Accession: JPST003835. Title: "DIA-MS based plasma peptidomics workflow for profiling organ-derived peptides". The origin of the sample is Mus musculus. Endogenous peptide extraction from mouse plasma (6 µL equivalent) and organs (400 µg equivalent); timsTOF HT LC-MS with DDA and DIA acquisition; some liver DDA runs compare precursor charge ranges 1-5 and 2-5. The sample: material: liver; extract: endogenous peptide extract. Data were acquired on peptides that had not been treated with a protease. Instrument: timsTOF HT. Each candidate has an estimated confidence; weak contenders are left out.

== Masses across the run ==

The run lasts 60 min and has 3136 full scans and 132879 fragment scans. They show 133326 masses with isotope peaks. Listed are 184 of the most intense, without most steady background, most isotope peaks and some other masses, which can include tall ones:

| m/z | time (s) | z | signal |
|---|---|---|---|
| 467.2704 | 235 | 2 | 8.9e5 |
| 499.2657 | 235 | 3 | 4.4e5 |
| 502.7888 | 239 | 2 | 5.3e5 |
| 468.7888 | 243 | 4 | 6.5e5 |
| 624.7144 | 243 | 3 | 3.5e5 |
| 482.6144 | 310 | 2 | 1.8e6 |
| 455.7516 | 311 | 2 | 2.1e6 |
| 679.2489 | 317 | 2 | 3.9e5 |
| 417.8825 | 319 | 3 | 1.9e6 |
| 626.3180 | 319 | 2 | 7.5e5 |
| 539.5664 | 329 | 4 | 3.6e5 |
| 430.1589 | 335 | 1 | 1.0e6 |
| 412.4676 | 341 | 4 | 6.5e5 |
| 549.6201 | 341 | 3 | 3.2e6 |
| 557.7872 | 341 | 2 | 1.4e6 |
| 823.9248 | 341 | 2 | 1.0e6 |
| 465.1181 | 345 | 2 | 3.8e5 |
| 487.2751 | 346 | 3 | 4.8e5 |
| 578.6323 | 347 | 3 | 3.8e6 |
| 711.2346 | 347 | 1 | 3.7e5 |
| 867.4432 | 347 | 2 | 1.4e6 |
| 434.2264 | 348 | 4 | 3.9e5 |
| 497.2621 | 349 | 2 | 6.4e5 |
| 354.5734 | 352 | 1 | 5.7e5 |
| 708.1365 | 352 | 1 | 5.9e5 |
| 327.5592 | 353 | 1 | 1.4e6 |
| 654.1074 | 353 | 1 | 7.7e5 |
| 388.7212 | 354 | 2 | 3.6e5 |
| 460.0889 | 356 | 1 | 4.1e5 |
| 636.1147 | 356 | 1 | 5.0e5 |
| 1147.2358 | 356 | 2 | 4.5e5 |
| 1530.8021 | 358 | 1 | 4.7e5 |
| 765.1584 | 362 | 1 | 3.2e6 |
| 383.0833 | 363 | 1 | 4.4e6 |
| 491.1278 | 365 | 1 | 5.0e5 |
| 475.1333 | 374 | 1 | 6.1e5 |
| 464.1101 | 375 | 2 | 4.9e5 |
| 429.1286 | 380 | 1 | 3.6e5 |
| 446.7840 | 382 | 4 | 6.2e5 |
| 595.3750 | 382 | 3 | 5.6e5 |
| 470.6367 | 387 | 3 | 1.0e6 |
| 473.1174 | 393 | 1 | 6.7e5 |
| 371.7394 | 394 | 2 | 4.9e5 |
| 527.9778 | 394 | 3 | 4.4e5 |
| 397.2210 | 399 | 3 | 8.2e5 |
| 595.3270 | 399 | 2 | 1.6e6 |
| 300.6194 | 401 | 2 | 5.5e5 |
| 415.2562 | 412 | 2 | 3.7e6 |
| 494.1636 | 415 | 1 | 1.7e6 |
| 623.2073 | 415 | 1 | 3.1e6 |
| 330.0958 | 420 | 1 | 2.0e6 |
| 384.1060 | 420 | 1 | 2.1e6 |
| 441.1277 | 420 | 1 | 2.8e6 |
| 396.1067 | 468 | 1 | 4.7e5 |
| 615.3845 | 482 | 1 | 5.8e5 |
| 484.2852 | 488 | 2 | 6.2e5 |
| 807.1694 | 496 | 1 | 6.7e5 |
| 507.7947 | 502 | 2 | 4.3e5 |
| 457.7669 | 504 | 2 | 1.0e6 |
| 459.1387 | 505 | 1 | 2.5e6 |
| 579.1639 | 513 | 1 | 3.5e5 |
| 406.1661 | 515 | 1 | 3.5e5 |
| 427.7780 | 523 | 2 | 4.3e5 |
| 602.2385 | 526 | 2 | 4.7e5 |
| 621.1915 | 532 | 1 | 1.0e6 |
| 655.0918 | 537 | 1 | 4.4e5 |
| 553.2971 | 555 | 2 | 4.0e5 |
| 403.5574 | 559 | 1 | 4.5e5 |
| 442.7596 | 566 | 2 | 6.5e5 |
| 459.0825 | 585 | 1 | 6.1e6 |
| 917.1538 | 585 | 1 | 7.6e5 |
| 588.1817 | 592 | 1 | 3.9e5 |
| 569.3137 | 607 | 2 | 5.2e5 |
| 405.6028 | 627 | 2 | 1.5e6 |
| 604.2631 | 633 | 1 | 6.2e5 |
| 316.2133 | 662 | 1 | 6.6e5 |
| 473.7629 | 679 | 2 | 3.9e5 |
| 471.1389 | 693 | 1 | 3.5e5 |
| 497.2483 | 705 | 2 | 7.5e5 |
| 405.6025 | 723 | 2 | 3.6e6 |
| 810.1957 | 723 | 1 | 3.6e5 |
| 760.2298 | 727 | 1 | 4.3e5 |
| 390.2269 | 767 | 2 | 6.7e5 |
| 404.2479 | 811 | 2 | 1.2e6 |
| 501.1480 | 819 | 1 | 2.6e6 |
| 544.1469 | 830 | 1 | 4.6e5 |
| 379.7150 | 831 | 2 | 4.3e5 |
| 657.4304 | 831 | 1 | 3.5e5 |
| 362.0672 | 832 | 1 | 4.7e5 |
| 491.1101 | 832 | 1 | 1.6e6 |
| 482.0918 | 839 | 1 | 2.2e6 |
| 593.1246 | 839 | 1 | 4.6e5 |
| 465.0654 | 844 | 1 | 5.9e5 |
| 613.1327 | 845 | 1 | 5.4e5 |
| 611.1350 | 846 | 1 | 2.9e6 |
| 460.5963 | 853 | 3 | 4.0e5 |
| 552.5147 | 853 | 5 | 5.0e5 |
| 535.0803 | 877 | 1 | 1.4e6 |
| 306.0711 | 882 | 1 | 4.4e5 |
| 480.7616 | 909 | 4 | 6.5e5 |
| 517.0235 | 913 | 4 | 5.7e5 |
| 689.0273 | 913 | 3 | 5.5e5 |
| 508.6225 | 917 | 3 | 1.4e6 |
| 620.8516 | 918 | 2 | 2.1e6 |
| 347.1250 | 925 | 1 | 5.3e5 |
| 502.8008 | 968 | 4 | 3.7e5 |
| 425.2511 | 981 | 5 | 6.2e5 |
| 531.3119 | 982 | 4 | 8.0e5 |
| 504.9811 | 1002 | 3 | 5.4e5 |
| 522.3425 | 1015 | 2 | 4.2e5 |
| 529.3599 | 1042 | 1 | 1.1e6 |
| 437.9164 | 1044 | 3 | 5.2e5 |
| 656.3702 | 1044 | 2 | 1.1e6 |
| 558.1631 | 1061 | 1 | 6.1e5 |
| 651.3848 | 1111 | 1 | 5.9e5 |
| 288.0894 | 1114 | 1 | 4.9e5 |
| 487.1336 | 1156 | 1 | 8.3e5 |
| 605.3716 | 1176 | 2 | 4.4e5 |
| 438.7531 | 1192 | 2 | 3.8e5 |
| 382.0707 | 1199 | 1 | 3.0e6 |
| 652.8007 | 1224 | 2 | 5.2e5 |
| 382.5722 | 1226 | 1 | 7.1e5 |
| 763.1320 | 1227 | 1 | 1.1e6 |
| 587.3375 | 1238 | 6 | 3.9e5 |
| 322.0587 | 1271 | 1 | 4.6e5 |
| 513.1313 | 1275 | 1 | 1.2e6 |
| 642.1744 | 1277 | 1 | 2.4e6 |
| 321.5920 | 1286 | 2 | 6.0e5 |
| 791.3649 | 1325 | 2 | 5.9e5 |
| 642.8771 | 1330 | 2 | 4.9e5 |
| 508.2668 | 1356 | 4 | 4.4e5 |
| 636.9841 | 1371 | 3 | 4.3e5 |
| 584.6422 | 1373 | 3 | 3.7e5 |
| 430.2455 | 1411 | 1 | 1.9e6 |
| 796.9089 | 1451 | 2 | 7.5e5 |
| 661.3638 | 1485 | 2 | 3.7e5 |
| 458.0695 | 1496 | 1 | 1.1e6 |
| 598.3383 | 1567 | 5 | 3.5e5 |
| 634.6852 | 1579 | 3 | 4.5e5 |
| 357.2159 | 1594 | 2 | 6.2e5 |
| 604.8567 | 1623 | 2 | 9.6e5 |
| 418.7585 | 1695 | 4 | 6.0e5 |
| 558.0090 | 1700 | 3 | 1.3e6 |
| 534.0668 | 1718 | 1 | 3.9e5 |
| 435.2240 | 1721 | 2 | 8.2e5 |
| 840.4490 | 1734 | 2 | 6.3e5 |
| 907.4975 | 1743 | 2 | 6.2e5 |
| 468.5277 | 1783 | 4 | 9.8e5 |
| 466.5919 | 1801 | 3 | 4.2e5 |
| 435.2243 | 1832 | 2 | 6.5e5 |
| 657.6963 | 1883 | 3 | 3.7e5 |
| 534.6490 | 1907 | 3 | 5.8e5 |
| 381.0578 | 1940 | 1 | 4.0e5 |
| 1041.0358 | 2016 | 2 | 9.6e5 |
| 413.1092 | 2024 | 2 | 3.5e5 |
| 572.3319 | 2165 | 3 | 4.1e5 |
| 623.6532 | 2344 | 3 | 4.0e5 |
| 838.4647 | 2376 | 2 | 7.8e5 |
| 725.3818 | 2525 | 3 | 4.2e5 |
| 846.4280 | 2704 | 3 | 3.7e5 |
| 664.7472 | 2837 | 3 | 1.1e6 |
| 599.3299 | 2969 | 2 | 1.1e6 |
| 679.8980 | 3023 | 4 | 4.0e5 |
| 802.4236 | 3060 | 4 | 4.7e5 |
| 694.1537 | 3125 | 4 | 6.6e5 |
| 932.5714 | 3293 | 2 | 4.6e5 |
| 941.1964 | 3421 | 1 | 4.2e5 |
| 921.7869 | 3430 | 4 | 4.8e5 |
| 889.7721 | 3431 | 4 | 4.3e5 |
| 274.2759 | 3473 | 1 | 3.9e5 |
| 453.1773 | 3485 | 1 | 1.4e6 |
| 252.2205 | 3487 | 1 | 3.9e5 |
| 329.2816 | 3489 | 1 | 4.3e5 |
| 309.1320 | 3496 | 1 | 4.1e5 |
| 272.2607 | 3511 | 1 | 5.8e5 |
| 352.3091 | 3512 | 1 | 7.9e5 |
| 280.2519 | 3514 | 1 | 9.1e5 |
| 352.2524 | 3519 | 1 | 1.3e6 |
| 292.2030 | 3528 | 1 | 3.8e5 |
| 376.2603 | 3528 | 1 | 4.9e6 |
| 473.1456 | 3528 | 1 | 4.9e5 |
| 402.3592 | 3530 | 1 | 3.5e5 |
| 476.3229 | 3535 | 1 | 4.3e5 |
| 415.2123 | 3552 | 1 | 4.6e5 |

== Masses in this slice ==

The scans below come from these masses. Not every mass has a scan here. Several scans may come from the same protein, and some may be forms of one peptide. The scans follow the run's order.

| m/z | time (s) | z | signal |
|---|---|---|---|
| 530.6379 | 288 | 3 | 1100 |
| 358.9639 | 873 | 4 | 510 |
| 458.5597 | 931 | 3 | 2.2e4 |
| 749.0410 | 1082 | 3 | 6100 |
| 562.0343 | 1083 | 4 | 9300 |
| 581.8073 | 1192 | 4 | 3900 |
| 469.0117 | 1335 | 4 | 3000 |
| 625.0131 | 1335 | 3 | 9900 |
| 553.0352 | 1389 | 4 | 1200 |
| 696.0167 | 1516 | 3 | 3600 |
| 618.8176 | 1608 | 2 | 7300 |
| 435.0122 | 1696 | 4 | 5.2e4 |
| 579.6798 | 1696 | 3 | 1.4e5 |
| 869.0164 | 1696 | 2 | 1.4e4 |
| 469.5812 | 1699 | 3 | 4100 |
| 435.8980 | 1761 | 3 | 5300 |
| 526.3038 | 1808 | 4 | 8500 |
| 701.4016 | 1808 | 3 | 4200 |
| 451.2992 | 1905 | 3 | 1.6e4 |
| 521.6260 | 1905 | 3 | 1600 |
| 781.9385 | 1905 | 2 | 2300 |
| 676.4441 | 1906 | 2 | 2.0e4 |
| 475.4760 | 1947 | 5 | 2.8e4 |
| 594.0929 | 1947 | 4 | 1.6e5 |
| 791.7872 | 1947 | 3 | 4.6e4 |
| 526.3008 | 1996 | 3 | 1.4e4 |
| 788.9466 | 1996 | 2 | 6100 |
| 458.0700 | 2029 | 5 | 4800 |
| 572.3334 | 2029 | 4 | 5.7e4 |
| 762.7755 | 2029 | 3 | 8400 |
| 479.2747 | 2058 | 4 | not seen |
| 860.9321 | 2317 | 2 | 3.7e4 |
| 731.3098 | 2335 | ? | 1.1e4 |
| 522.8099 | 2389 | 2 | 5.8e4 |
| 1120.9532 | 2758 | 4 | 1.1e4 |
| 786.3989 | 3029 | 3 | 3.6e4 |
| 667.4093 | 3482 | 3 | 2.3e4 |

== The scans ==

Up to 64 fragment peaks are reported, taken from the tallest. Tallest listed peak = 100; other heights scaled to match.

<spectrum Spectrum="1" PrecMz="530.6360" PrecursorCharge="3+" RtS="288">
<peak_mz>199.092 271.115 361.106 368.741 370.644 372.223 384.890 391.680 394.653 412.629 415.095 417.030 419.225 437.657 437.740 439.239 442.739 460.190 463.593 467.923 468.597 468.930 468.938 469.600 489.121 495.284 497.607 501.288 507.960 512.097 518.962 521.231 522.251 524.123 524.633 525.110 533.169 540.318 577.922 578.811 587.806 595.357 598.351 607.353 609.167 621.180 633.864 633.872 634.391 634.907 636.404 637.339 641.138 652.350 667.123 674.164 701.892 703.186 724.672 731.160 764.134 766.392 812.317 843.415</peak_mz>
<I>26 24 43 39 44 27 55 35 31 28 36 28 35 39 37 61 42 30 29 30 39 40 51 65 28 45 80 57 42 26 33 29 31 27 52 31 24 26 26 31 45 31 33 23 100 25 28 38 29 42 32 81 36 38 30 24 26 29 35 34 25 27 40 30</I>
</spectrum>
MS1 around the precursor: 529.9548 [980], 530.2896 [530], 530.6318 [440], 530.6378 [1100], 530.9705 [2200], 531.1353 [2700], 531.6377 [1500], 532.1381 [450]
Call: VSHGSAQVKGHGKKVA (60%)
Protein: Hemoglobin subunit alpha (Hba, P01942) (or a close relative), if the peptide is right
Marked peaks: b(9)-NH3++ = 439.239 | y(14)+++ = 468.597 | y(14)+++ M+1 = 468.930 | y(15)+++ = 497.607 | parent-H2O+++ = 524.633 | y(13)++ = 633.864 | b(13)++ = 637.339 | b(8) = 766.392

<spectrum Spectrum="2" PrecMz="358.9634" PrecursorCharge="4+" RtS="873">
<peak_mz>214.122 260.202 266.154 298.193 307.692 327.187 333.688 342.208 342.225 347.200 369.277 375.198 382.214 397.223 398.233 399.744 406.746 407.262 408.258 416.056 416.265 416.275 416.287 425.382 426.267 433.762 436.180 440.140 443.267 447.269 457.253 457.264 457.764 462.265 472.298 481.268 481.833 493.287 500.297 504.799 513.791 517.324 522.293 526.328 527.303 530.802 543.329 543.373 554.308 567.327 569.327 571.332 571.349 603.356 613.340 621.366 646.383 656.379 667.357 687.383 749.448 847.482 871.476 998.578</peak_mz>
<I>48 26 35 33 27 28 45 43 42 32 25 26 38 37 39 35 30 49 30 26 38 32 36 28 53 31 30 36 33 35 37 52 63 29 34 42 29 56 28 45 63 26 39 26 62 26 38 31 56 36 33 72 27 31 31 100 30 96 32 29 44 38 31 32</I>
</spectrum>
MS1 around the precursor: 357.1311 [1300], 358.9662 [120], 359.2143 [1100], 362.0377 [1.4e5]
Call: [Acetyl]-AGRKGTAKVDFLK (98%)
Protein: Leucine--tRNA ligase, cytoplasmic (Lars1, Q8BMJ2)
Marked peaks: y(2) = 260.202 | b(7)-H2O++ = 333.688 | GRK internal = 342.225 | b(8)-NH3++ = 398.233 | b(8)++ = 406.746 | y(3) = 407.262 | b(9)-H2O++ = 447.269 | y(9)-NH3++ = 481.268 | b(10)++ = 513.791 | y(4) = 522.293 | y(5)-H2O = 603.356 | b(6) = 613.340 | y(5) = 621.366 | b(7)-NH3 = 667.357 | y(6) = 749.448

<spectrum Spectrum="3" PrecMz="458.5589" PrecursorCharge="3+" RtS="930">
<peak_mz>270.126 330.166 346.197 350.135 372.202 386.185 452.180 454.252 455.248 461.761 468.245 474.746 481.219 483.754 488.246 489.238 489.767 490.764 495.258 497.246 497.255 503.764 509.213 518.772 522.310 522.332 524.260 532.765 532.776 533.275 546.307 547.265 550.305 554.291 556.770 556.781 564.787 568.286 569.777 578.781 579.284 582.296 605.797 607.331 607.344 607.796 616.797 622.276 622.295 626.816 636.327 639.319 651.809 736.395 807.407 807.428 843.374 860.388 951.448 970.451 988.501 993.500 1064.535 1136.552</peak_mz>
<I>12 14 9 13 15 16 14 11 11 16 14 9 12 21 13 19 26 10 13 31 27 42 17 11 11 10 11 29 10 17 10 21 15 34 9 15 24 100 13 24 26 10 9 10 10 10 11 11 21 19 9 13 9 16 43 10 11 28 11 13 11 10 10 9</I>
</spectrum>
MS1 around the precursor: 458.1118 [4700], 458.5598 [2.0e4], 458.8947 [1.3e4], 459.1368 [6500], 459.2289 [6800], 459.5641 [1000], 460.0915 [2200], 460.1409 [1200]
Call: AAWGKVGGHAAEYG (45%); else AAWGKIGGHGAEYG (40%)
Marked peaks (first sequence): y(3)-H2O = 350.135 | WGK internal = 372.202 | b(4) = 386.185 | b(10)++ = 468.245 | b(11)-NH3++ = 495.258 | b(5)-NH3 = 497.246 | b(11)++ = 503.764 | b(12)++ = 568.286 | y(13)++ = 651.809 | y(9) = 860.388

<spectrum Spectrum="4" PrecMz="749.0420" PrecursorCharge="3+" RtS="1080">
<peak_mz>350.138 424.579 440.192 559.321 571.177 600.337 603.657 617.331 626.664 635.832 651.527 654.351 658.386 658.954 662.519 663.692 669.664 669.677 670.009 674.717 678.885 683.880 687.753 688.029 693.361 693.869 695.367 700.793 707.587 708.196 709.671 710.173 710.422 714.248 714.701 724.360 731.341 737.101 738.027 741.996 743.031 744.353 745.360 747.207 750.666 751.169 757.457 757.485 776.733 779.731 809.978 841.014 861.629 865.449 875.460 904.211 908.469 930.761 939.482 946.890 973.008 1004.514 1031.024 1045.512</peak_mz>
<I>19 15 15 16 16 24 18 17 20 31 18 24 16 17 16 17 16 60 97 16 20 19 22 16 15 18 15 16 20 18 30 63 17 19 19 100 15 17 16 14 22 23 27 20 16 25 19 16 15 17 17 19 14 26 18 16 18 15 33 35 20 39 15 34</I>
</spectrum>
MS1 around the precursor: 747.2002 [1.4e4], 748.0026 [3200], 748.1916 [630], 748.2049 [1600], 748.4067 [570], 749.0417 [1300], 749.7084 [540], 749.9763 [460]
Call: GEDKSNIKAAWGKIGGHGAEYG (90%)
Protein: Hemoglobin subunit alpha (Hba, P01942) (or a close relative)
Marked peaks: y(3)-H2O = 350.138 | b(13)++ = 693.361 | parent-H2O+++ = 743.031 | b(7) = 744.353 | b(17)++ = 875.460 | y(18)++ = 908.469 | b(19)++ = 939.482 | y(11) = 1045.512

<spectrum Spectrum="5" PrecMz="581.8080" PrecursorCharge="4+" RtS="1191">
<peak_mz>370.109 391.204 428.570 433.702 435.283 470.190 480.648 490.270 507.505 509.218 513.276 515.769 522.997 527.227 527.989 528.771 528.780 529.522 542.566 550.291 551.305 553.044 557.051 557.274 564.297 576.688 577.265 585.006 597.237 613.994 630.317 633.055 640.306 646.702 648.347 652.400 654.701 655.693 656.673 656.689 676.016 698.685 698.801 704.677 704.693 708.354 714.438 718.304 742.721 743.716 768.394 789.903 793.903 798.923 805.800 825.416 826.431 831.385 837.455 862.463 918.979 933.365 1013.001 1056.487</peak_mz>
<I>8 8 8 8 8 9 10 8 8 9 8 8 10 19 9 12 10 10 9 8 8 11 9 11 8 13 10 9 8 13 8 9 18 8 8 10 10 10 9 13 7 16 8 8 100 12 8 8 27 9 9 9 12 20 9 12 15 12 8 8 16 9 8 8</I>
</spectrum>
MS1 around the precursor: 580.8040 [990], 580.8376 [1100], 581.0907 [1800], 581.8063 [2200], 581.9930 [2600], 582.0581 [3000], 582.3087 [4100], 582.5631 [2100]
Call: VLSGEDKSNIKAAWGKIGGHGAE (90%)
Protein: Hemoglobin subunit alpha (Hba, P01942) (or a close relative)
Marked peaks: y(5) = 470.190 | y(6)-H2O = 509.218 | b(10)-H2O++ = 513.276 | y(6) = 527.227 | y(7) = 640.306 | b(13)-H2O++ = 648.347 | y(19)+++ = 656.673 | y(21)+++ = 704.693 | y(8) = 768.394 | y(16)-NH3++ = 789.903 | y(9) = 825.416 | y(17)++ = 862.463 | y(20)++ = 1013.001

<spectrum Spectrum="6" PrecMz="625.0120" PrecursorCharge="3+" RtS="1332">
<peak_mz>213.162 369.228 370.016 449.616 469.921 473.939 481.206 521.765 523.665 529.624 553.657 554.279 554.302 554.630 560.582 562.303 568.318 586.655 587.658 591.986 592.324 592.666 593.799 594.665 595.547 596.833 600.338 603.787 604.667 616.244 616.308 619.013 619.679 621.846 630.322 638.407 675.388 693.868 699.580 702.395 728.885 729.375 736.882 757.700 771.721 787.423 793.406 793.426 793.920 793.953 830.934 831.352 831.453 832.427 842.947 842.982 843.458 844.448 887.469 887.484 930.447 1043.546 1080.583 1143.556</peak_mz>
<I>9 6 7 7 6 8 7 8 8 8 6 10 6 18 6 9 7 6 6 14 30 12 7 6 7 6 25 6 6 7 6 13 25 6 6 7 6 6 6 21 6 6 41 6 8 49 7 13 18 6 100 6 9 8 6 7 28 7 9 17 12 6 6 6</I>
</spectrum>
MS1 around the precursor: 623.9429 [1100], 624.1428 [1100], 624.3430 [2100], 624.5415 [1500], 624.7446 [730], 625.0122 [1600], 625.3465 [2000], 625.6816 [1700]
Call: VLSGEDKSNIKAAWGKIG (99%)
Protein: Hemoglobin subunit alpha (Hba, P01942) (or a close relative)
Marked peaks: b(2) = 213.162 | y(17)+++ = 591.986 | y(17)+++ M+1 = 592.324 | parent-H2O+++ = 619.013 | b(12)++ = 621.846 | y(7) = 702.395 | b(7) = 729.375 | y(15)++ = 787.423 | y(16)++ = 830.934 | b(16)++ = 842.947 | y(17)++ = 887.484 | b(9) = 930.447 | b(10) = 1043.546

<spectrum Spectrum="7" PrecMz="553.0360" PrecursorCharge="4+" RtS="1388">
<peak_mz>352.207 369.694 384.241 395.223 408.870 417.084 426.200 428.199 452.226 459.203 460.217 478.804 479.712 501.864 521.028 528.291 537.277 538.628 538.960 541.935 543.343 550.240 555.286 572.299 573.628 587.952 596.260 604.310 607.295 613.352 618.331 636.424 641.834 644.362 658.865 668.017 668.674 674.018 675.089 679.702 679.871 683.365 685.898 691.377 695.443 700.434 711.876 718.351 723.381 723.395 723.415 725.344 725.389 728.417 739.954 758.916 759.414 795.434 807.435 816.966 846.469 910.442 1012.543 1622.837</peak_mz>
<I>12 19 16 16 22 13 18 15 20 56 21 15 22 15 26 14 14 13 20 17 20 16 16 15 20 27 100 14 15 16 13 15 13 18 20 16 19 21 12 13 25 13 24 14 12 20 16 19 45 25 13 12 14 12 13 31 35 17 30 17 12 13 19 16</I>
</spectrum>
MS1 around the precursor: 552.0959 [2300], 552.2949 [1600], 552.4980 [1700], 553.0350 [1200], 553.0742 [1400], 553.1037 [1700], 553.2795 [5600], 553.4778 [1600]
Call: [Acetyl]-MERHPASASSRQELGRLLE (90%)
Protein: Nucleolar complex protein 4 homolog (Noc4l, Q8BHY2)
Marked peaks: b(7)++ = 426.200 | b(3) = 459.203 | y(15)+++ = 538.628 | y(15)+++ M+1 = 538.960 | b(4) = 596.260 | y(11)++ = 644.362 | y(12)++ = 679.871 | y(6) = 700.434 | y(13)++ = 723.395 | y(14)++ = 758.916 | y(14)++ M+1 = 759.414 | y(15)++ = 807.435

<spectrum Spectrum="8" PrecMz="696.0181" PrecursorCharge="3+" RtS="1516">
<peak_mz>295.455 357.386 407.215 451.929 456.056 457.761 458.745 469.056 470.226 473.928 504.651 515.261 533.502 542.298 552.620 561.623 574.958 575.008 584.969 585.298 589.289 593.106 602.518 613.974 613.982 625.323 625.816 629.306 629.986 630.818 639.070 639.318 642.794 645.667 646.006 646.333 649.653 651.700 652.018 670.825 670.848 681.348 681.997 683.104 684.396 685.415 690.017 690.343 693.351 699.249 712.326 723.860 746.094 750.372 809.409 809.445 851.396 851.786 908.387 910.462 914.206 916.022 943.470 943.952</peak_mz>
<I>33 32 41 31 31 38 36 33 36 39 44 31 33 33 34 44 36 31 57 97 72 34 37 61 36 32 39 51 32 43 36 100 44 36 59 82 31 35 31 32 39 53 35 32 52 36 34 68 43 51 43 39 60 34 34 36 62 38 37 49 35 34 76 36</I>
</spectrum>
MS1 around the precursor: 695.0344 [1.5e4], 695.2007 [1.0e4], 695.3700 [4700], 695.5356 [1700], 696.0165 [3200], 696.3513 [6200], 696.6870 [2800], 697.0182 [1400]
Call: VTLASHHPADFTPAVHASLD (90%)
Protein: Hemoglobin subunit alpha (Hba, P01942) (or a close relative)
Marked peaks: b(10)++ = 515.261 | b(12)++ = 639.318 | y(13)++ = 670.825 | parent-H2O+++ = 690.017 | parent-NH3+++ = 690.343 | y(8) = 809.409 | y(16)++ = 851.396 | y(9) = 910.462 | y(18)++ = 943.470

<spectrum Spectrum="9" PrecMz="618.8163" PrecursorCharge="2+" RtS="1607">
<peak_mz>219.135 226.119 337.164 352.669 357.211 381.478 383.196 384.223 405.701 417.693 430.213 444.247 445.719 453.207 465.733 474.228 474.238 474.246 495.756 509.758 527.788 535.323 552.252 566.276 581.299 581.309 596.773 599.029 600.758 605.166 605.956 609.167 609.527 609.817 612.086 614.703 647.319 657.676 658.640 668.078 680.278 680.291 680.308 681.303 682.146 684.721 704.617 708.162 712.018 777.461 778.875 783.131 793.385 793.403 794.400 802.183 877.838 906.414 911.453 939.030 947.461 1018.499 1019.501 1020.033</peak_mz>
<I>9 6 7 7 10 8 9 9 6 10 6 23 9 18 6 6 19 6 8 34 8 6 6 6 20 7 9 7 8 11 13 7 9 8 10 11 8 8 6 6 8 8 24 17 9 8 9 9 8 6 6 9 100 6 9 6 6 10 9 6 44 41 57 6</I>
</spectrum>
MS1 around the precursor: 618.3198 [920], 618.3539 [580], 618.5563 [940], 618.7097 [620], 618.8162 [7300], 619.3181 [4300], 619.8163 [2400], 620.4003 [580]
Call: AAGHLDDLPGALS (99%)
Protein: Hemoglobin subunit alpha (Hba, P01942) (or a close relative)
Marked peaks: y(2) = 219.135 | PGA internal = 226.119 | b(4) = 337.164 | DLPG internal = 383.196 | y(5) = 444.247 | b(9)++ = 445.719 | b(10)++ = 474.228 | b(11)++ = 509.758 | parent-H2O++ = 609.817 | b(7) = 680.308 | b(8) = 793.385 | b(10) = 947.461 | b(11) = 1018.499

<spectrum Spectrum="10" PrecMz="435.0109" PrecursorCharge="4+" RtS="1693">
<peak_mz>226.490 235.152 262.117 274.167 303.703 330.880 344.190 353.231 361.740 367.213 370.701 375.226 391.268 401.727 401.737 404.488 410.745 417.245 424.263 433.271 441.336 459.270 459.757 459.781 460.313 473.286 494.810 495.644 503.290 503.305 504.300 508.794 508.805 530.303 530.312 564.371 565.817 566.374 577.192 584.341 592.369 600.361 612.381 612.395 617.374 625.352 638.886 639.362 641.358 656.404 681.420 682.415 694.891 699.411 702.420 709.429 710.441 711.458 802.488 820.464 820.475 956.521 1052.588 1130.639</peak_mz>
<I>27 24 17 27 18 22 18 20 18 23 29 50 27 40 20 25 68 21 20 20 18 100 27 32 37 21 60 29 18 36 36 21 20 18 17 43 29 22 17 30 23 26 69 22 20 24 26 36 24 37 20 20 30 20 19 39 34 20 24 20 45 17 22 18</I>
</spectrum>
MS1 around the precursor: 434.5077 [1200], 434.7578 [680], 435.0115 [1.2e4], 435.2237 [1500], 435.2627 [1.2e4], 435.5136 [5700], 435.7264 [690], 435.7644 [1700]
Call: AHKLRVDPVNFKLLS (90%)
Protein: Hemoglobin subunit alpha (Hba, P01942) (or a close relative)
Marked peaks: b(7)+++ = 274.167 | b(6)++ = 353.231 | b(7)-H2O++ = 401.737 | b(7)++ = 410.745 | b(8)++ = 459.270 | y(4) = 460.313 | b(9)++ = 508.805 | b(10)++ = 565.817 | b(11)++ = 639.362 | b(12)-NH3++ = 694.891 | y(7)-H2O = 802.488 | b(7) = 820.475 | b(10) = 1130.639

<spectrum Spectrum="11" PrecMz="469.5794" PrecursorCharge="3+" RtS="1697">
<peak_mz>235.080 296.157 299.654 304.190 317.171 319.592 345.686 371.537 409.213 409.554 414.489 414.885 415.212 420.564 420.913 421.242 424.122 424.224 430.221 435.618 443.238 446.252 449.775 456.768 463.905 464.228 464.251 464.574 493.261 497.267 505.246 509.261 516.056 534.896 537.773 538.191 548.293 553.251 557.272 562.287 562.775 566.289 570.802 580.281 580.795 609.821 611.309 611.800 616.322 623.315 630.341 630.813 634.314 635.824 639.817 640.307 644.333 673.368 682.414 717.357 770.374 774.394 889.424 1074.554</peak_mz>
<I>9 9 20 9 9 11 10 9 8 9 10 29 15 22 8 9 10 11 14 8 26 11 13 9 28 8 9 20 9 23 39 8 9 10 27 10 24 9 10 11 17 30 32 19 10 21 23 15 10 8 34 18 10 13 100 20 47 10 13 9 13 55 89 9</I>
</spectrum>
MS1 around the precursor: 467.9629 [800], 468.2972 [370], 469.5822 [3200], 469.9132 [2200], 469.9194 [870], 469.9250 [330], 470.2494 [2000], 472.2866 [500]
Call: KGFGKDGFRFFT (99%)
Protein: Pyridoxine-5'-phosphate oxidase (Pnpo, Q91XF0)
Marked peaks: b(6)++ = 317.171 | b(7)++ = 345.686 | parent-NH3+++ = 463.905 | b(9)++ = 497.267 | y(8)++ = 509.261 | y(9)++ = 537.773 | b(10)-NH3++ = 562.287 | b(10)++ = 570.802 | y(10)++ = 611.309 | y(11)-H2O++ = 630.813 | b(11)-NH3++ = 635.824 | y(11)++ = 639.817 | b(11)++ = 644.333 | y(6) = 774.394 | y(7) = 889.424

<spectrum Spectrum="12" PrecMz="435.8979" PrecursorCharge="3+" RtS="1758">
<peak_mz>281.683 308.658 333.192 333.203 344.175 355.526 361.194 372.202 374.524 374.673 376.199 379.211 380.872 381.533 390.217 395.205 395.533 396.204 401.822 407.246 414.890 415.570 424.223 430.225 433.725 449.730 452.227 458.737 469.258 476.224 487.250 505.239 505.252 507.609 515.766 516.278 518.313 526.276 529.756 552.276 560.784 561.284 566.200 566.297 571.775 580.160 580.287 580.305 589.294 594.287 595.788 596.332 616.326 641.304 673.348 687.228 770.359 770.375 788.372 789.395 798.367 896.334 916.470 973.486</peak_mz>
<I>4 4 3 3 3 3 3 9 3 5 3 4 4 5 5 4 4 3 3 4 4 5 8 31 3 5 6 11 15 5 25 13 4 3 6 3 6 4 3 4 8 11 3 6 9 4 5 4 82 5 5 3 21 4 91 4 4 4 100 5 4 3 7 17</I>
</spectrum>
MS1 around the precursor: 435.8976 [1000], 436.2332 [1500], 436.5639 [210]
Against scan 11, this peptide measures about 101.04 Da lighter. Shifted by that mass, divided by the ion's charge: that scan's y(6) to 673.348 (y(5) here), y(7) to 788.372 (y(6) here), y(8)++ to 458.737 (y(7)++ here), y(9)++ to 487.250 (y(8)++ here), y(10)++ to 560.784 (y(9)++ here).
Call: KGFGKDGFRFF (99%)
Protein: Pyridoxine-5'-phosphate oxidase (Pnpo, Q91XF0)
Marked peaks: b(6)-NH3++ = 308.658 | b(3) = 333.192 | b(4)-H2O = 372.202 | b(4) = 390.217 | parent-NH3+++ = 430.225 | y(7)-H2O++ = 449.730 | y(3)-NH3 = 452.227 | y(7)++ = 458.737 | y(3) = 469.258 | DGFR internal = 476.224 | y(8)++ = 487.250 | b(5) = 518.313 | y(9)-NH3++ = 552.276 | y(9)++ = 560.784 | y(9)++ M+1 = 561.284 | y(10)-H2O++ = 580.287 | y(10)++ = 589.294 | y(4) = 616.326 | y(5) = 673.348 | y(6)-H2O = 770.359 | y(6) = 788.372 | y(7) = 916.470 | y(8) = 973.486

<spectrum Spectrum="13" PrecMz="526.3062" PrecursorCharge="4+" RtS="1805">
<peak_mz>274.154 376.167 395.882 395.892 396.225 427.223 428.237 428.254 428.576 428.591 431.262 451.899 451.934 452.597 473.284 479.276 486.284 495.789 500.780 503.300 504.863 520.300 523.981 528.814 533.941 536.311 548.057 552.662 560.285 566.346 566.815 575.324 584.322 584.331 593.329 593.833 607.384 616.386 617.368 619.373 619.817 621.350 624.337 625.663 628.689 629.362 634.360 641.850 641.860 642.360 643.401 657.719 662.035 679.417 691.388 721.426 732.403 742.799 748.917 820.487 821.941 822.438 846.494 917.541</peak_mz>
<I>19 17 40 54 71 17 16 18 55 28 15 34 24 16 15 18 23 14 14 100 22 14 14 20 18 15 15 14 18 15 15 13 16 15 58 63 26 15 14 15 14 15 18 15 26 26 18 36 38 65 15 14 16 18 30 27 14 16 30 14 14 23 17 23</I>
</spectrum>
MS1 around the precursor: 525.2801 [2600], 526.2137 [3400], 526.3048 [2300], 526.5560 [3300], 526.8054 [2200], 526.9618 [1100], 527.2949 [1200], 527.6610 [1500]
Against scan 10, the neutral mass is about 365.18 Da heavier. Moved by the same mass, divided by the ion's charge: scan 10's b(7)++ to 593.329 (b(10)++ here), b(7)+++ to 395.892 (b(10)+++ here), b(8)++ to 641.850 (b(11)++ here), b(9)++ to 691.388 (b(12)++ here), b(11)++ to 821.941 (b(14)++ here).
Call: DLHAHKLRVDPVNFKLLS (90%)
Protein: Hemoglobin subunit alpha (Hba, P01942) (or a close relative)
Marked peaks: b(10)+++ = 395.892 | b(10)+++ M+1 = 396.225 | b(11)+++ = 428.237 | b(8)++ = 486.284 | NFKL internal = 503.300 | b(10)-H2O++ = 584.322 | b(10)++ = 593.329 | b(10)++ M+1 = 593.833 | y(5) = 607.384 | b(16)+++ = 628.689 | b(11)++ = 641.850 | b(12)++ = 691.388 | y(6) = 721.426 | y(7) = 820.487 | b(14)++ = 821.941 | b(14)++ M+1 = 822.438 | y(8) = 917.541

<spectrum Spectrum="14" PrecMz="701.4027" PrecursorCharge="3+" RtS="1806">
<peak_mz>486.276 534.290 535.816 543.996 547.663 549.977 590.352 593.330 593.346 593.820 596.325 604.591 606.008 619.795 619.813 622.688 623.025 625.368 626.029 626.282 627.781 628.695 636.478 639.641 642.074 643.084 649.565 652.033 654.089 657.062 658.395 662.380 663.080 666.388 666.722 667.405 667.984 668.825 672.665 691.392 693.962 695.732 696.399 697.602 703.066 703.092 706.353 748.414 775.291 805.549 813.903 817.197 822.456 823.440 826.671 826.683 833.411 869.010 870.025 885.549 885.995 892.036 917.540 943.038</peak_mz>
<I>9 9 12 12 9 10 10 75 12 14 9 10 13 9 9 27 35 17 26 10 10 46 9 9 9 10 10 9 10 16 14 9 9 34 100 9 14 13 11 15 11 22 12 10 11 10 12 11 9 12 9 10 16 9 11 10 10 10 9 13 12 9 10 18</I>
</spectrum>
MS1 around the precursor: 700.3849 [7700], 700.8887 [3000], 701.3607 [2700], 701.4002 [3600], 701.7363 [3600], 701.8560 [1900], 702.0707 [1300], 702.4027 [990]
Against scan 10, the neutral mass is about 365.17 Da heavier. Moved by the same mass, divided by the ion's charge: scan 10's b(6)++ to 535.816 (b(9)++ here), b(7)++ to 593.330 (b(10)++ here), b(9)++ to 691.392 (b(12)++ here), b(10)++ to 748.414 (b(13)++ here).
Call: DLHAHKLRVDPVNFKLLS (90%)
Protein: Hemoglobin subunit alpha (Hba, P01942) (or a close relative)
Marked peaks: b(9)++ = 535.816 | y(5)-NH3 = 590.352 | b(10)++ = 593.330 | y(16)+++ = 625.368 | b(12)++ = 691.392 | parent-NH3+++ = 695.732 | b(13)++ = 748.414 | y(15)++ = 869.010 | b(15)++ = 885.995

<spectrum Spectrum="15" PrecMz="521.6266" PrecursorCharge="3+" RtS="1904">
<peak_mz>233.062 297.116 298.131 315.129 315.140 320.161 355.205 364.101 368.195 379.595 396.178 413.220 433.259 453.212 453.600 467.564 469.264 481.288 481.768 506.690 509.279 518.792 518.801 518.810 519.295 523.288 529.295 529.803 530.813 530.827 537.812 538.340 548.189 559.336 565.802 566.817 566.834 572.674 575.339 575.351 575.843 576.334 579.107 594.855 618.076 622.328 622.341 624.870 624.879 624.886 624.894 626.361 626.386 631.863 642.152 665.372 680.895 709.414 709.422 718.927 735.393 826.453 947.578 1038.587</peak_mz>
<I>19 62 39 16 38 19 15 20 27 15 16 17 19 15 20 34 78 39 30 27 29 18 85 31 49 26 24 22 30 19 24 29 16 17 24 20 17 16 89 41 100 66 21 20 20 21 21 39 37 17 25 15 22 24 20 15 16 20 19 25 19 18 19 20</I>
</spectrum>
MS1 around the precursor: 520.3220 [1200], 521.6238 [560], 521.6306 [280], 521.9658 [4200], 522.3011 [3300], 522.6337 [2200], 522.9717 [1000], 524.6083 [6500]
Call: EGQVLVLDGRGHLLG (90%)
Protein: Large ribosomal subunit protein uL13 (Rpl13a, P19253)
Marked peaks: b(3)-H2O = 297.116 | b(3) = 315.129 | y(7)++ = 355.205 | y(9)++ = 469.264 | b(5)-H2O = 509.279 | y(10)++ = 518.801 | y(11)-NH3++ = 566.834 | y(11)++ = 575.339 | y(11)++ M+1 = 575.843 | b(12)-H2O++ = 622.328 | y(12)++ = 624.879 | b(6) = 626.361 | y(7) = 709.414

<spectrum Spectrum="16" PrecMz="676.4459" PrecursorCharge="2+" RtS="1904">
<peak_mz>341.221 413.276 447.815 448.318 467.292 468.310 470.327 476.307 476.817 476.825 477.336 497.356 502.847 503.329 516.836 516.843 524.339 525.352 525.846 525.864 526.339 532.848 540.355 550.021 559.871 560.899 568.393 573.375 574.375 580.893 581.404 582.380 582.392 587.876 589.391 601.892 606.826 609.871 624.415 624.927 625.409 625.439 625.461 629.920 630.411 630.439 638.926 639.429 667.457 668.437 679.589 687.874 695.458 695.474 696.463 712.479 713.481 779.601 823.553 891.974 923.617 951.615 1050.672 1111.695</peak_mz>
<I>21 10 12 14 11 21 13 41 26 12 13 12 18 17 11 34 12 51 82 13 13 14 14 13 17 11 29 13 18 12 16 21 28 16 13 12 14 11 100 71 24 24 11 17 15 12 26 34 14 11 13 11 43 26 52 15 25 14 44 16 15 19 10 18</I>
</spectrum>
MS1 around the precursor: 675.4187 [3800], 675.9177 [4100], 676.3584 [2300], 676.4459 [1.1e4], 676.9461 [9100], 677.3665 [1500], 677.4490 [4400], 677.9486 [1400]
Call: RLAAIVAKQVLLG (99%)
Protein: Large ribosomal subunit protein uL13 (Rpl13a, P19253)
Marked peaks: QVL internal = 341.221 | b(9)++ = 476.307 | a(5) = 497.356 | b(10)-H2O++ = 516.836 | b(5) = 525.352 | b(10)++ = 525.846 | b(11)-H2O++ = 573.375 | b(11)++ = 582.380 | b(6) = 624.415 | b(12)-H2O++ = 629.920 | b(12)-NH3++ = 630.411 | b(12)++ = 638.926 | b(12)++ M+1 = 639.429 | a(7) = 667.457 | b(7) = 695.458 | b(8) = 823.553 | a(9) = 923.617 | b(9) = 951.615 | b(10) = 1050.672

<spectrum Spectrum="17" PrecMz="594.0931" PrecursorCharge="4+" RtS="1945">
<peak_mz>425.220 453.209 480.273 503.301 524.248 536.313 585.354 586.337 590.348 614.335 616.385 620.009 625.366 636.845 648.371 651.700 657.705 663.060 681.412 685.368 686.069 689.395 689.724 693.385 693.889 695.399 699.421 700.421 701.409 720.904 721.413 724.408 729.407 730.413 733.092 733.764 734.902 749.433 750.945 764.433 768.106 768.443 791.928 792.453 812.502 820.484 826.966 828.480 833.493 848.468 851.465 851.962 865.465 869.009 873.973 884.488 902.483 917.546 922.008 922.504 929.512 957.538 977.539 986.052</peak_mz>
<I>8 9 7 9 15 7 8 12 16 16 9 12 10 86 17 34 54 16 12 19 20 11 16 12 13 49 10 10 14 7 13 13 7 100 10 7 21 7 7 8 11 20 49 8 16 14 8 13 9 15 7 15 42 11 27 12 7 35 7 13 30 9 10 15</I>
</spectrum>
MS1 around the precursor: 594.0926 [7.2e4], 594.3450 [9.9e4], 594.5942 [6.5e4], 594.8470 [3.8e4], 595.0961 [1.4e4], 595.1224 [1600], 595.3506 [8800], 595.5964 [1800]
Compared with scan 13, this peptide measures about 271.15 Da heavier. Shared peaks include scan 13's y(7) and y(8). Moved by the same mass, divided by the ion's charge: scan 13's b(12)++ to 826.966 (b(15)++ here).
Call: ALSDLHAHKLRVDPVNFKLLS (99%)
Protein: Hemoglobin subunit alpha (Hba, P01942) (or a close relative)
Marked peaks: SDLH internal = 453.209 | NFKL internal = 503.301 | PVNFK internal = 586.337 | y(5)-NH3 = 590.348 | y(16)+++ = 625.366 | y(17)+++ = 663.060 | PVNFKL internal = 699.421 | y(18)+++ = 701.409 | y(19)+++ = 730.413 | y(20)+++ = 768.106 | y(20)+++ M+1 = 768.443 | y(7) = 820.484 | b(15)++ = 826.966 | y(14)++ = 833.493 | y(15)++ = 869.009 | y(8) = 917.546

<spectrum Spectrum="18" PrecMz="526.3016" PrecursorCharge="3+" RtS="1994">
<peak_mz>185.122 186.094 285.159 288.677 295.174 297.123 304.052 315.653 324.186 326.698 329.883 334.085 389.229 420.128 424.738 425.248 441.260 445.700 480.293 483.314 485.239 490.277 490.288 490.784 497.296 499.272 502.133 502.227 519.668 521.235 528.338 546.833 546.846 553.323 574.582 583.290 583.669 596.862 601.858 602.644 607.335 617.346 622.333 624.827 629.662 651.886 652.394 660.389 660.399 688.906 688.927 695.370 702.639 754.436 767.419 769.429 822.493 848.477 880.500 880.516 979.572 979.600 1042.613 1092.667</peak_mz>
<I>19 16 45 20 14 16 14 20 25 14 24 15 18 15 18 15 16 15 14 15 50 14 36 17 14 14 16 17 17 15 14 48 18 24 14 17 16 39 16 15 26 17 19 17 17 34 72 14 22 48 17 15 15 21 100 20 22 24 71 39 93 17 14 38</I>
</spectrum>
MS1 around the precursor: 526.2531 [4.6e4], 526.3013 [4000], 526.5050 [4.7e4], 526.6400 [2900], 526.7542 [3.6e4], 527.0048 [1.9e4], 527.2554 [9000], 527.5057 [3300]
Call: AEGQVLVLDGRGHLL (99%)
Protein: Large ribosomal subunit protein uL13 (Rpl13a, P19253)
Marked peaks: GQV internal = 285.159 | y(6)++ = 326.698 | b(5) = 485.239 | y(9)++ = 490.288 | y(10)++ = 546.833 | y(12)-NH3++ = 651.886 | y(6) = 652.394 | y(12)++ = 660.389 | y(13)++ = 688.906 | y(7) = 767.419 | y(8) = 880.500 | y(9) = 979.572 | y(10) = 1092.667

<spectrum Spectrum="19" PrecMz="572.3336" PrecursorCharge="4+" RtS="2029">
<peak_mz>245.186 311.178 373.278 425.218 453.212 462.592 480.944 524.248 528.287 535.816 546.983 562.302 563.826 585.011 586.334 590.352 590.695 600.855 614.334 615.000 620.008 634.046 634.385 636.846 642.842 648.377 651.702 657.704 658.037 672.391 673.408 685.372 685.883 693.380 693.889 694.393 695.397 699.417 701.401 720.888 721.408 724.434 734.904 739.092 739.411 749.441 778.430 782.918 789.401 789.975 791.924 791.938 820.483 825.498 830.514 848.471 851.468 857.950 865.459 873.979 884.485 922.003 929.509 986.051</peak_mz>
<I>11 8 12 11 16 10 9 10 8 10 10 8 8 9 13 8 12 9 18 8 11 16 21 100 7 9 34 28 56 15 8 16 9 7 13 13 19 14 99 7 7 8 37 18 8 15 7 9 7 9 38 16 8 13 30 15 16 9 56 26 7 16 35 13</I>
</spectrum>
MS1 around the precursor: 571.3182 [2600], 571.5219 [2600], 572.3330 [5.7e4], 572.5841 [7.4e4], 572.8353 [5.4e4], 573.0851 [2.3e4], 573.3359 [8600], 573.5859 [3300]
Relative to scan 17, this peptide measures about 87.04 Da lighter. Shifted by that mass, divided by the ion's charge: scan 17's y(8) to 830.514 (y(7) here), y(14)++ to 789.975 (y(13)++ here), y(15)++ to 825.498 (y(14)++ here), y(17)+++ to 634.046 (y(16)+++ here), y(18)+++ to 672.391 (y(17)+++ here).
Call: ALSDLHAHKLRVDPVNFKLL (99%)
Protein: Hemoglobin subunit alpha (Hba, P01942) (or a close relative)
Marked peaks: y(2) = 245.186 | y(3) = 373.278 | PVNFK internal = 586.334 | y(10)++ = 600.855 | y(16)+++ = 634.046 | y(5) = 634.385 | y(17)+++ = 672.391 | PVNFKL internal = 699.417 | y(18)+++ = 701.401 | y(19)+++ = 739.092 | y(13)++ = 789.975 | y(14)++ = 825.498 | y(7) = 830.514

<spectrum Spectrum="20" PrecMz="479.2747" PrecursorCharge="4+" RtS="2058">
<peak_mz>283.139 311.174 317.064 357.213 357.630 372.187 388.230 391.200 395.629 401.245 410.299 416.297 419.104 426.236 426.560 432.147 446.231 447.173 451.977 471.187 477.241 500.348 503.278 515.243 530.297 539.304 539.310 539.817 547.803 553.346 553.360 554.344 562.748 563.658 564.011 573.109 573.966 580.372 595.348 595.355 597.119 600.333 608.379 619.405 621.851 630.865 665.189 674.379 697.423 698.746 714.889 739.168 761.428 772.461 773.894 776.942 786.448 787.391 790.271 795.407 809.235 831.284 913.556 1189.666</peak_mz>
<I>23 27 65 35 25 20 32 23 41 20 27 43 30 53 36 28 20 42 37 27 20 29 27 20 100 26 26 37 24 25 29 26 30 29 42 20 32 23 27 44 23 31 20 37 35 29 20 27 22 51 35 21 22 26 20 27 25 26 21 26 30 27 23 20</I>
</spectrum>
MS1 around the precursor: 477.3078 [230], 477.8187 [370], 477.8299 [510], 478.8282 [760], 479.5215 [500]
Call: DLPGALSALSDLHAHKLR (90%)
Protein: Hemoglobin subunit alpha (Hba, P01942) (or a close relative)
Marked peaks: y(3) = 416.297 | y(15)+++ = 530.297 | y(4) = 553.360 | y(10)++ = 595.348 | y(11)-H2O++ = 621.851 | y(11)++ = 630.865 | y(12)++ = 674.379 | y(15)-NH3++ = 786.448 | y(10) = 1189.666

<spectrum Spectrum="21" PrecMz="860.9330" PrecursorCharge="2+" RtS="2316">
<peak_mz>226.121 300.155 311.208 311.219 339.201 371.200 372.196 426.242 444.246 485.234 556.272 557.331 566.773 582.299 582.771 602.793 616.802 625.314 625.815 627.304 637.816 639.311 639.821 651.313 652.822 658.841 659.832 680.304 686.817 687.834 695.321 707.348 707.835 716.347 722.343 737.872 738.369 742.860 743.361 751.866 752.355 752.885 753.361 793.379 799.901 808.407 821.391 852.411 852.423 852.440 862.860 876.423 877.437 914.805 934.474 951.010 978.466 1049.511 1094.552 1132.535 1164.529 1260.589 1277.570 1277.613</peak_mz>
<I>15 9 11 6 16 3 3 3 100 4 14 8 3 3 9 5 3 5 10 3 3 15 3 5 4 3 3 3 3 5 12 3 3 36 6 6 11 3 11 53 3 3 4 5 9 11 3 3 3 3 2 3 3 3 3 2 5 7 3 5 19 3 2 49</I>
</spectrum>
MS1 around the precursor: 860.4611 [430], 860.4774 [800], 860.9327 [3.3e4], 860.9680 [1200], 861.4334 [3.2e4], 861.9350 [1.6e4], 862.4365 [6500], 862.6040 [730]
Against scan 9, this peptide measures about 484.23 Da heavier. Shared peaks include scan 9's y(5). Shifted by that mass, divided by the ion's charge: scan 9's b(4) to 821.391 (b(9) here), b(7) to 1164.529 (b(12) here), b(8) to 1277.613 (b(13) here), b(9)++ to 687.834 (b(14)++ here), b(10)++ to 716.347 (b(15)++ here).
Call: DALANAAGHLDDLPGALS (99%)
Protein: a variant or close relative of Hemoglobin subunit alpha (Hba, P01942)
Marked peaks: PGA internal = 226.121 | b(3) = 300.155 | LPGA internal = 339.201 | y(5)-H2O = 426.242 | y(5) = 444.246 | b(5) = 485.234 | b(6) = 556.272 | y(6) = 557.331 | b(12)++ = 582.771 | b(7) = 627.304 | b(13)++ = 639.311 | b(14)++ = 687.834 | b(15)-H2O++ = 707.348 | b(15)-NH3++ = 707.835 | b(15)++ = 716.347 | b(16)-H2O++ = 742.860 | b(16)-NH3++ = 743.361 | b(16)++ = 751.866 | b(17)-NH3++ = 799.901 | b(17)++ = 808.407 | b(9) = 821.391 | parent-NH3++ = 852.411 | b(10) = 934.474 | b(11) = 1049.511 | y(11) = 1094.552 | b(12) = 1164.529 | b(13)-NH3 = 1260.589 | b(13) = 1277.613

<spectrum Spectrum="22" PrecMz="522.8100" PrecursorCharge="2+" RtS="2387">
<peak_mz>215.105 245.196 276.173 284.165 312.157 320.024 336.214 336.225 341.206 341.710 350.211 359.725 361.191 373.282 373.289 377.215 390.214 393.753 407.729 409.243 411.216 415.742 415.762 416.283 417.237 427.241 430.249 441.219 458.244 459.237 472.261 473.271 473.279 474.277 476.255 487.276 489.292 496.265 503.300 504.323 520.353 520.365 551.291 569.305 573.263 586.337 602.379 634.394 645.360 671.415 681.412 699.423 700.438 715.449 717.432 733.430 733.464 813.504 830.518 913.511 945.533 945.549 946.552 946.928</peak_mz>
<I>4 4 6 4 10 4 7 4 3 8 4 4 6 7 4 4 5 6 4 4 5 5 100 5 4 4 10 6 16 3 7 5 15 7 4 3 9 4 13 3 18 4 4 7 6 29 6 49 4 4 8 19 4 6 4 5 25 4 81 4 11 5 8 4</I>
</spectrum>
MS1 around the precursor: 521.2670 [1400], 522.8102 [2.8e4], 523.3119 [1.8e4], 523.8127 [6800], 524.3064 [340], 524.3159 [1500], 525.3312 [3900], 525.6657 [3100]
Compared with scan 19, the neutral mass is about 1241.70 Da lighter. The peaks in common include scan 19's y(3), y(5) and y(7).
Call: VDPVNFKLL (99%)
Protein: Hemoglobin subunit alpha (Hba, P01942) (or a close relative)
Marked peaks: b(2) = 215.105 | FK internal = 276.173 | a(3) = 284.165 | b(3) = 312.157 | VNF internal = 361.191 | y(3) = 373.282 | NFK internal = 390.214 | y(7)++ = 415.762 | PVNF internal = 458.244 | y(8)++ = 473.271 | NFKL internal = 503.300 | y(4) = 520.353 | PVNFK internal = 586.337 | y(5) = 634.394 | PVNFKL internal = 699.423 | y(6) = 733.464 | y(7) = 830.518 | b(8) = 913.511 | y(8) = 945.533

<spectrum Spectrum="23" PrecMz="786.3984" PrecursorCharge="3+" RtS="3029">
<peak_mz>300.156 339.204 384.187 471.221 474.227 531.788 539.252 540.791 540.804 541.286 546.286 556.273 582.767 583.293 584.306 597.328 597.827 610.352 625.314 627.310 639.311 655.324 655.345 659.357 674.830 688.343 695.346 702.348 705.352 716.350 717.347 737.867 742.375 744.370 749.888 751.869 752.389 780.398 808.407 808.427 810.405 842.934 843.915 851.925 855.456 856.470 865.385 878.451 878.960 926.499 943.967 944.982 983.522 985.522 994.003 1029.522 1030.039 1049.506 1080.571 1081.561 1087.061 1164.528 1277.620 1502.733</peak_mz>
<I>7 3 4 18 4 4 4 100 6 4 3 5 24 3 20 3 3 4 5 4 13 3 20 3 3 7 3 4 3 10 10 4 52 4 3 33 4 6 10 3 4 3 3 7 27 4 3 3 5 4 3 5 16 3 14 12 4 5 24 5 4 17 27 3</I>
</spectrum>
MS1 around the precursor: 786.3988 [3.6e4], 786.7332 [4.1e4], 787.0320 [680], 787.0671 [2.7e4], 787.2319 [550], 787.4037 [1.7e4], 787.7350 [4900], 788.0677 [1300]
Compared with scan 21, the neutral mass is about 636.32 Da heavier. Shared peaks include scan 21's b(11), b(12), b(12)++, b(13), b(13)++, b(15)++, b(16)++ and b(17)++. Shifted by that mass: scan 21's y(5) to 1080.571 (y(11) here).
Call: DALANAAGHLDDLPGALSALSDLH (99%)
Protein: a variant or close relative of Hemoglobin subunit alpha (Hba, P01942)
Marked peaks: b(3) = 300.156 | LPGA internal = 339.204 | y(3) = 384.187 | y(4) = 471.221 | y(11)-H2O++ = 531.788 | b(6)-NH3 = 539.252 | y(11)++ = 540.791 | b(6) = 556.273 | b(12)++ = 582.767 | y(5) = 584.306 | y(12)++ = 597.328 | y(12)++ M+1 = 597.827 | b(7) = 627.310 | b(13)++ = 639.311 | y(6) = 655.345 | b(15)++ = 716.350 | y(7) = 742.375 | b(16)++ = 751.869 | parent-H2O+++ = 780.398 | b(17)++ = 808.407 | b(18)-H2O++ = 842.934 | b(18)++ = 851.925 | y(8) = 855.456 | b(19)-H2O++ = 878.451 | b(19)-H2O++ M+1 = 878.960 | y(9) = 926.499 | y(10) = 983.522 | y(20)++ = 994.003 | y(21)++ = 1029.522 | b(11) = 1049.506 | y(11) = 1080.571 | b(12) = 1164.528 | b(13) = 1277.620 | b(16) = 1502.733

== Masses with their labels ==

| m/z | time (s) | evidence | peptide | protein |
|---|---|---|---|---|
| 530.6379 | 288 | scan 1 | VSHGSAQVKGHGKKVA (uncertain) | Hba (or a close relative), if the peptide is right |
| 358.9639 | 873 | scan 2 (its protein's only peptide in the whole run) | [Acetyl]-AGRKGTAKVDFLK | Lars1 (rests on one peptide) |
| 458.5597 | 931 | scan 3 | AAWGKVGGHAAEYG (only a guess) | - |
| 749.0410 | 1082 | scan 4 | GEDKSNIKAAWGKIGGHGAEYG | Hba (or a close relative) |
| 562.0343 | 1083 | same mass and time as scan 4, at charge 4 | GEDKSNIKAAWGKIGGHGAEYG | Hba (or a close relative) |
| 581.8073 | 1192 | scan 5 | VLSGEDKSNIKAAWGKIGGHGAE | Hba (or a close relative) |
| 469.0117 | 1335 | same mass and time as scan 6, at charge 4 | VLSGEDKSNIKAAWGKIG | Hba (or a close relative) |
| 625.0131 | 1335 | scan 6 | VLSGEDKSNIKAAWGKIG | Hba (or a close relative) |
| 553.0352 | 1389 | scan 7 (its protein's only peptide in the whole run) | [Acetyl]-MERHPASASSRQELGRLLE | Noc4l (rests on one peptide) |
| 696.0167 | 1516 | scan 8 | VTLASHHPADFTPAVHASLD | Hba (or a close relative) |
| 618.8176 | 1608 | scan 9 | AAGHLDDLPGALS | Hba (or a close relative) |
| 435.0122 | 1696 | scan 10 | AHKLRVDPVNFKLLS | Hba (or a close relative) |
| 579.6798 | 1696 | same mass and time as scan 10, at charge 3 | AHKLRVDPVNFKLLS | Hba (or a close relative) |
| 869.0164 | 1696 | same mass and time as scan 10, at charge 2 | AHKLRVDPVNFKLLS | Hba (or a close relative) |
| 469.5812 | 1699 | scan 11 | KGFGKDGFRFFT | Pnpo |
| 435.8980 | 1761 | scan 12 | KGFGKDGFRFF | Pnpo |
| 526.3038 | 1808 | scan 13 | DLHAHKLRVDPVNFKLLS | Hba (or a close relative) |
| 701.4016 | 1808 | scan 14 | DLHAHKLRVDPVNFKLLS | Hba (or a close relative) |
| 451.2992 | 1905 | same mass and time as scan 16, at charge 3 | RLAAIVAKQVLLG | Rpl13a |
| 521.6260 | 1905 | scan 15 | EGQVLVLDGRGHLLG | Rpl13a |
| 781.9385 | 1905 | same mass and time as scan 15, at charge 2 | EGQVLVLDGRGHLLG | Rpl13a |
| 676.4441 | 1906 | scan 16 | RLAAIVAKQVLLG | Rpl13a |
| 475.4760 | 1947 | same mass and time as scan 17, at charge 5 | ALSDLHAHKLRVDPVNFKLLS | Hba (or a close relative) |
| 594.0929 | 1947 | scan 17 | ALSDLHAHKLRVDPVNFKLLS | Hba (or a close relative) |
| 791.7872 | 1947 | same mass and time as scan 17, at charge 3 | ALSDLHAHKLRVDPVNFKLLS | Hba (or a close relative) |
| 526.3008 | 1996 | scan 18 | AEGQVLVLDGRGHLL | Rpl13a |
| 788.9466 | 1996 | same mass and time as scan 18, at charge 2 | AEGQVLVLDGRGHLL | Rpl13a |
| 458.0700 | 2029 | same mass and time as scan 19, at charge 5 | ALSDLHAHKLRVDPVNFKLL | Hba (or a close relative) |
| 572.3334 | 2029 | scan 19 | ALSDLHAHKLRVDPVNFKLL | Hba (or a close relative) |
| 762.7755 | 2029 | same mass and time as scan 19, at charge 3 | ALSDLHAHKLRVDPVNFKLL | Hba (or a close relative) |
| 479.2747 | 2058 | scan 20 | DLPGALSALSDLHAHKLR | Hba (or a close relative) |
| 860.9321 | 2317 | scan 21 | DALANAAGHLDDLPGALS | a variant or close relative of Hba |
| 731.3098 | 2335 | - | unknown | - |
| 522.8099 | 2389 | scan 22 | VDPVNFKLL | Hba (or a close relative) |
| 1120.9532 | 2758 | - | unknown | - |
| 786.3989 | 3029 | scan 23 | DALANAAGHLDDLPGALSALSDLH | a variant or close relative of Hba |
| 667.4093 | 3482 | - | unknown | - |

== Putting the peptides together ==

- Scans 4, 5, 6, 8, 9, 10, 13, 14, 17, 19, 20, 21, 22 and 23: 13 peptides of Hemoglobin subunit alpha (Hba, P01942) or of its close relatives. Scan 1 may belong here too.
- Scans 11 and 12: 2 peptides of Pyridoxine-5'-phosphate oxidase (Pnpo, Q91XF0). These scans cover residues 100-111 of its 261 residues.
- Scans 15, 16 and 18: 3 peptides of Large ribosomal subunit protein uL13 (Rpl13a, P19253). These scans cover residues 2-30 of its 203 residues.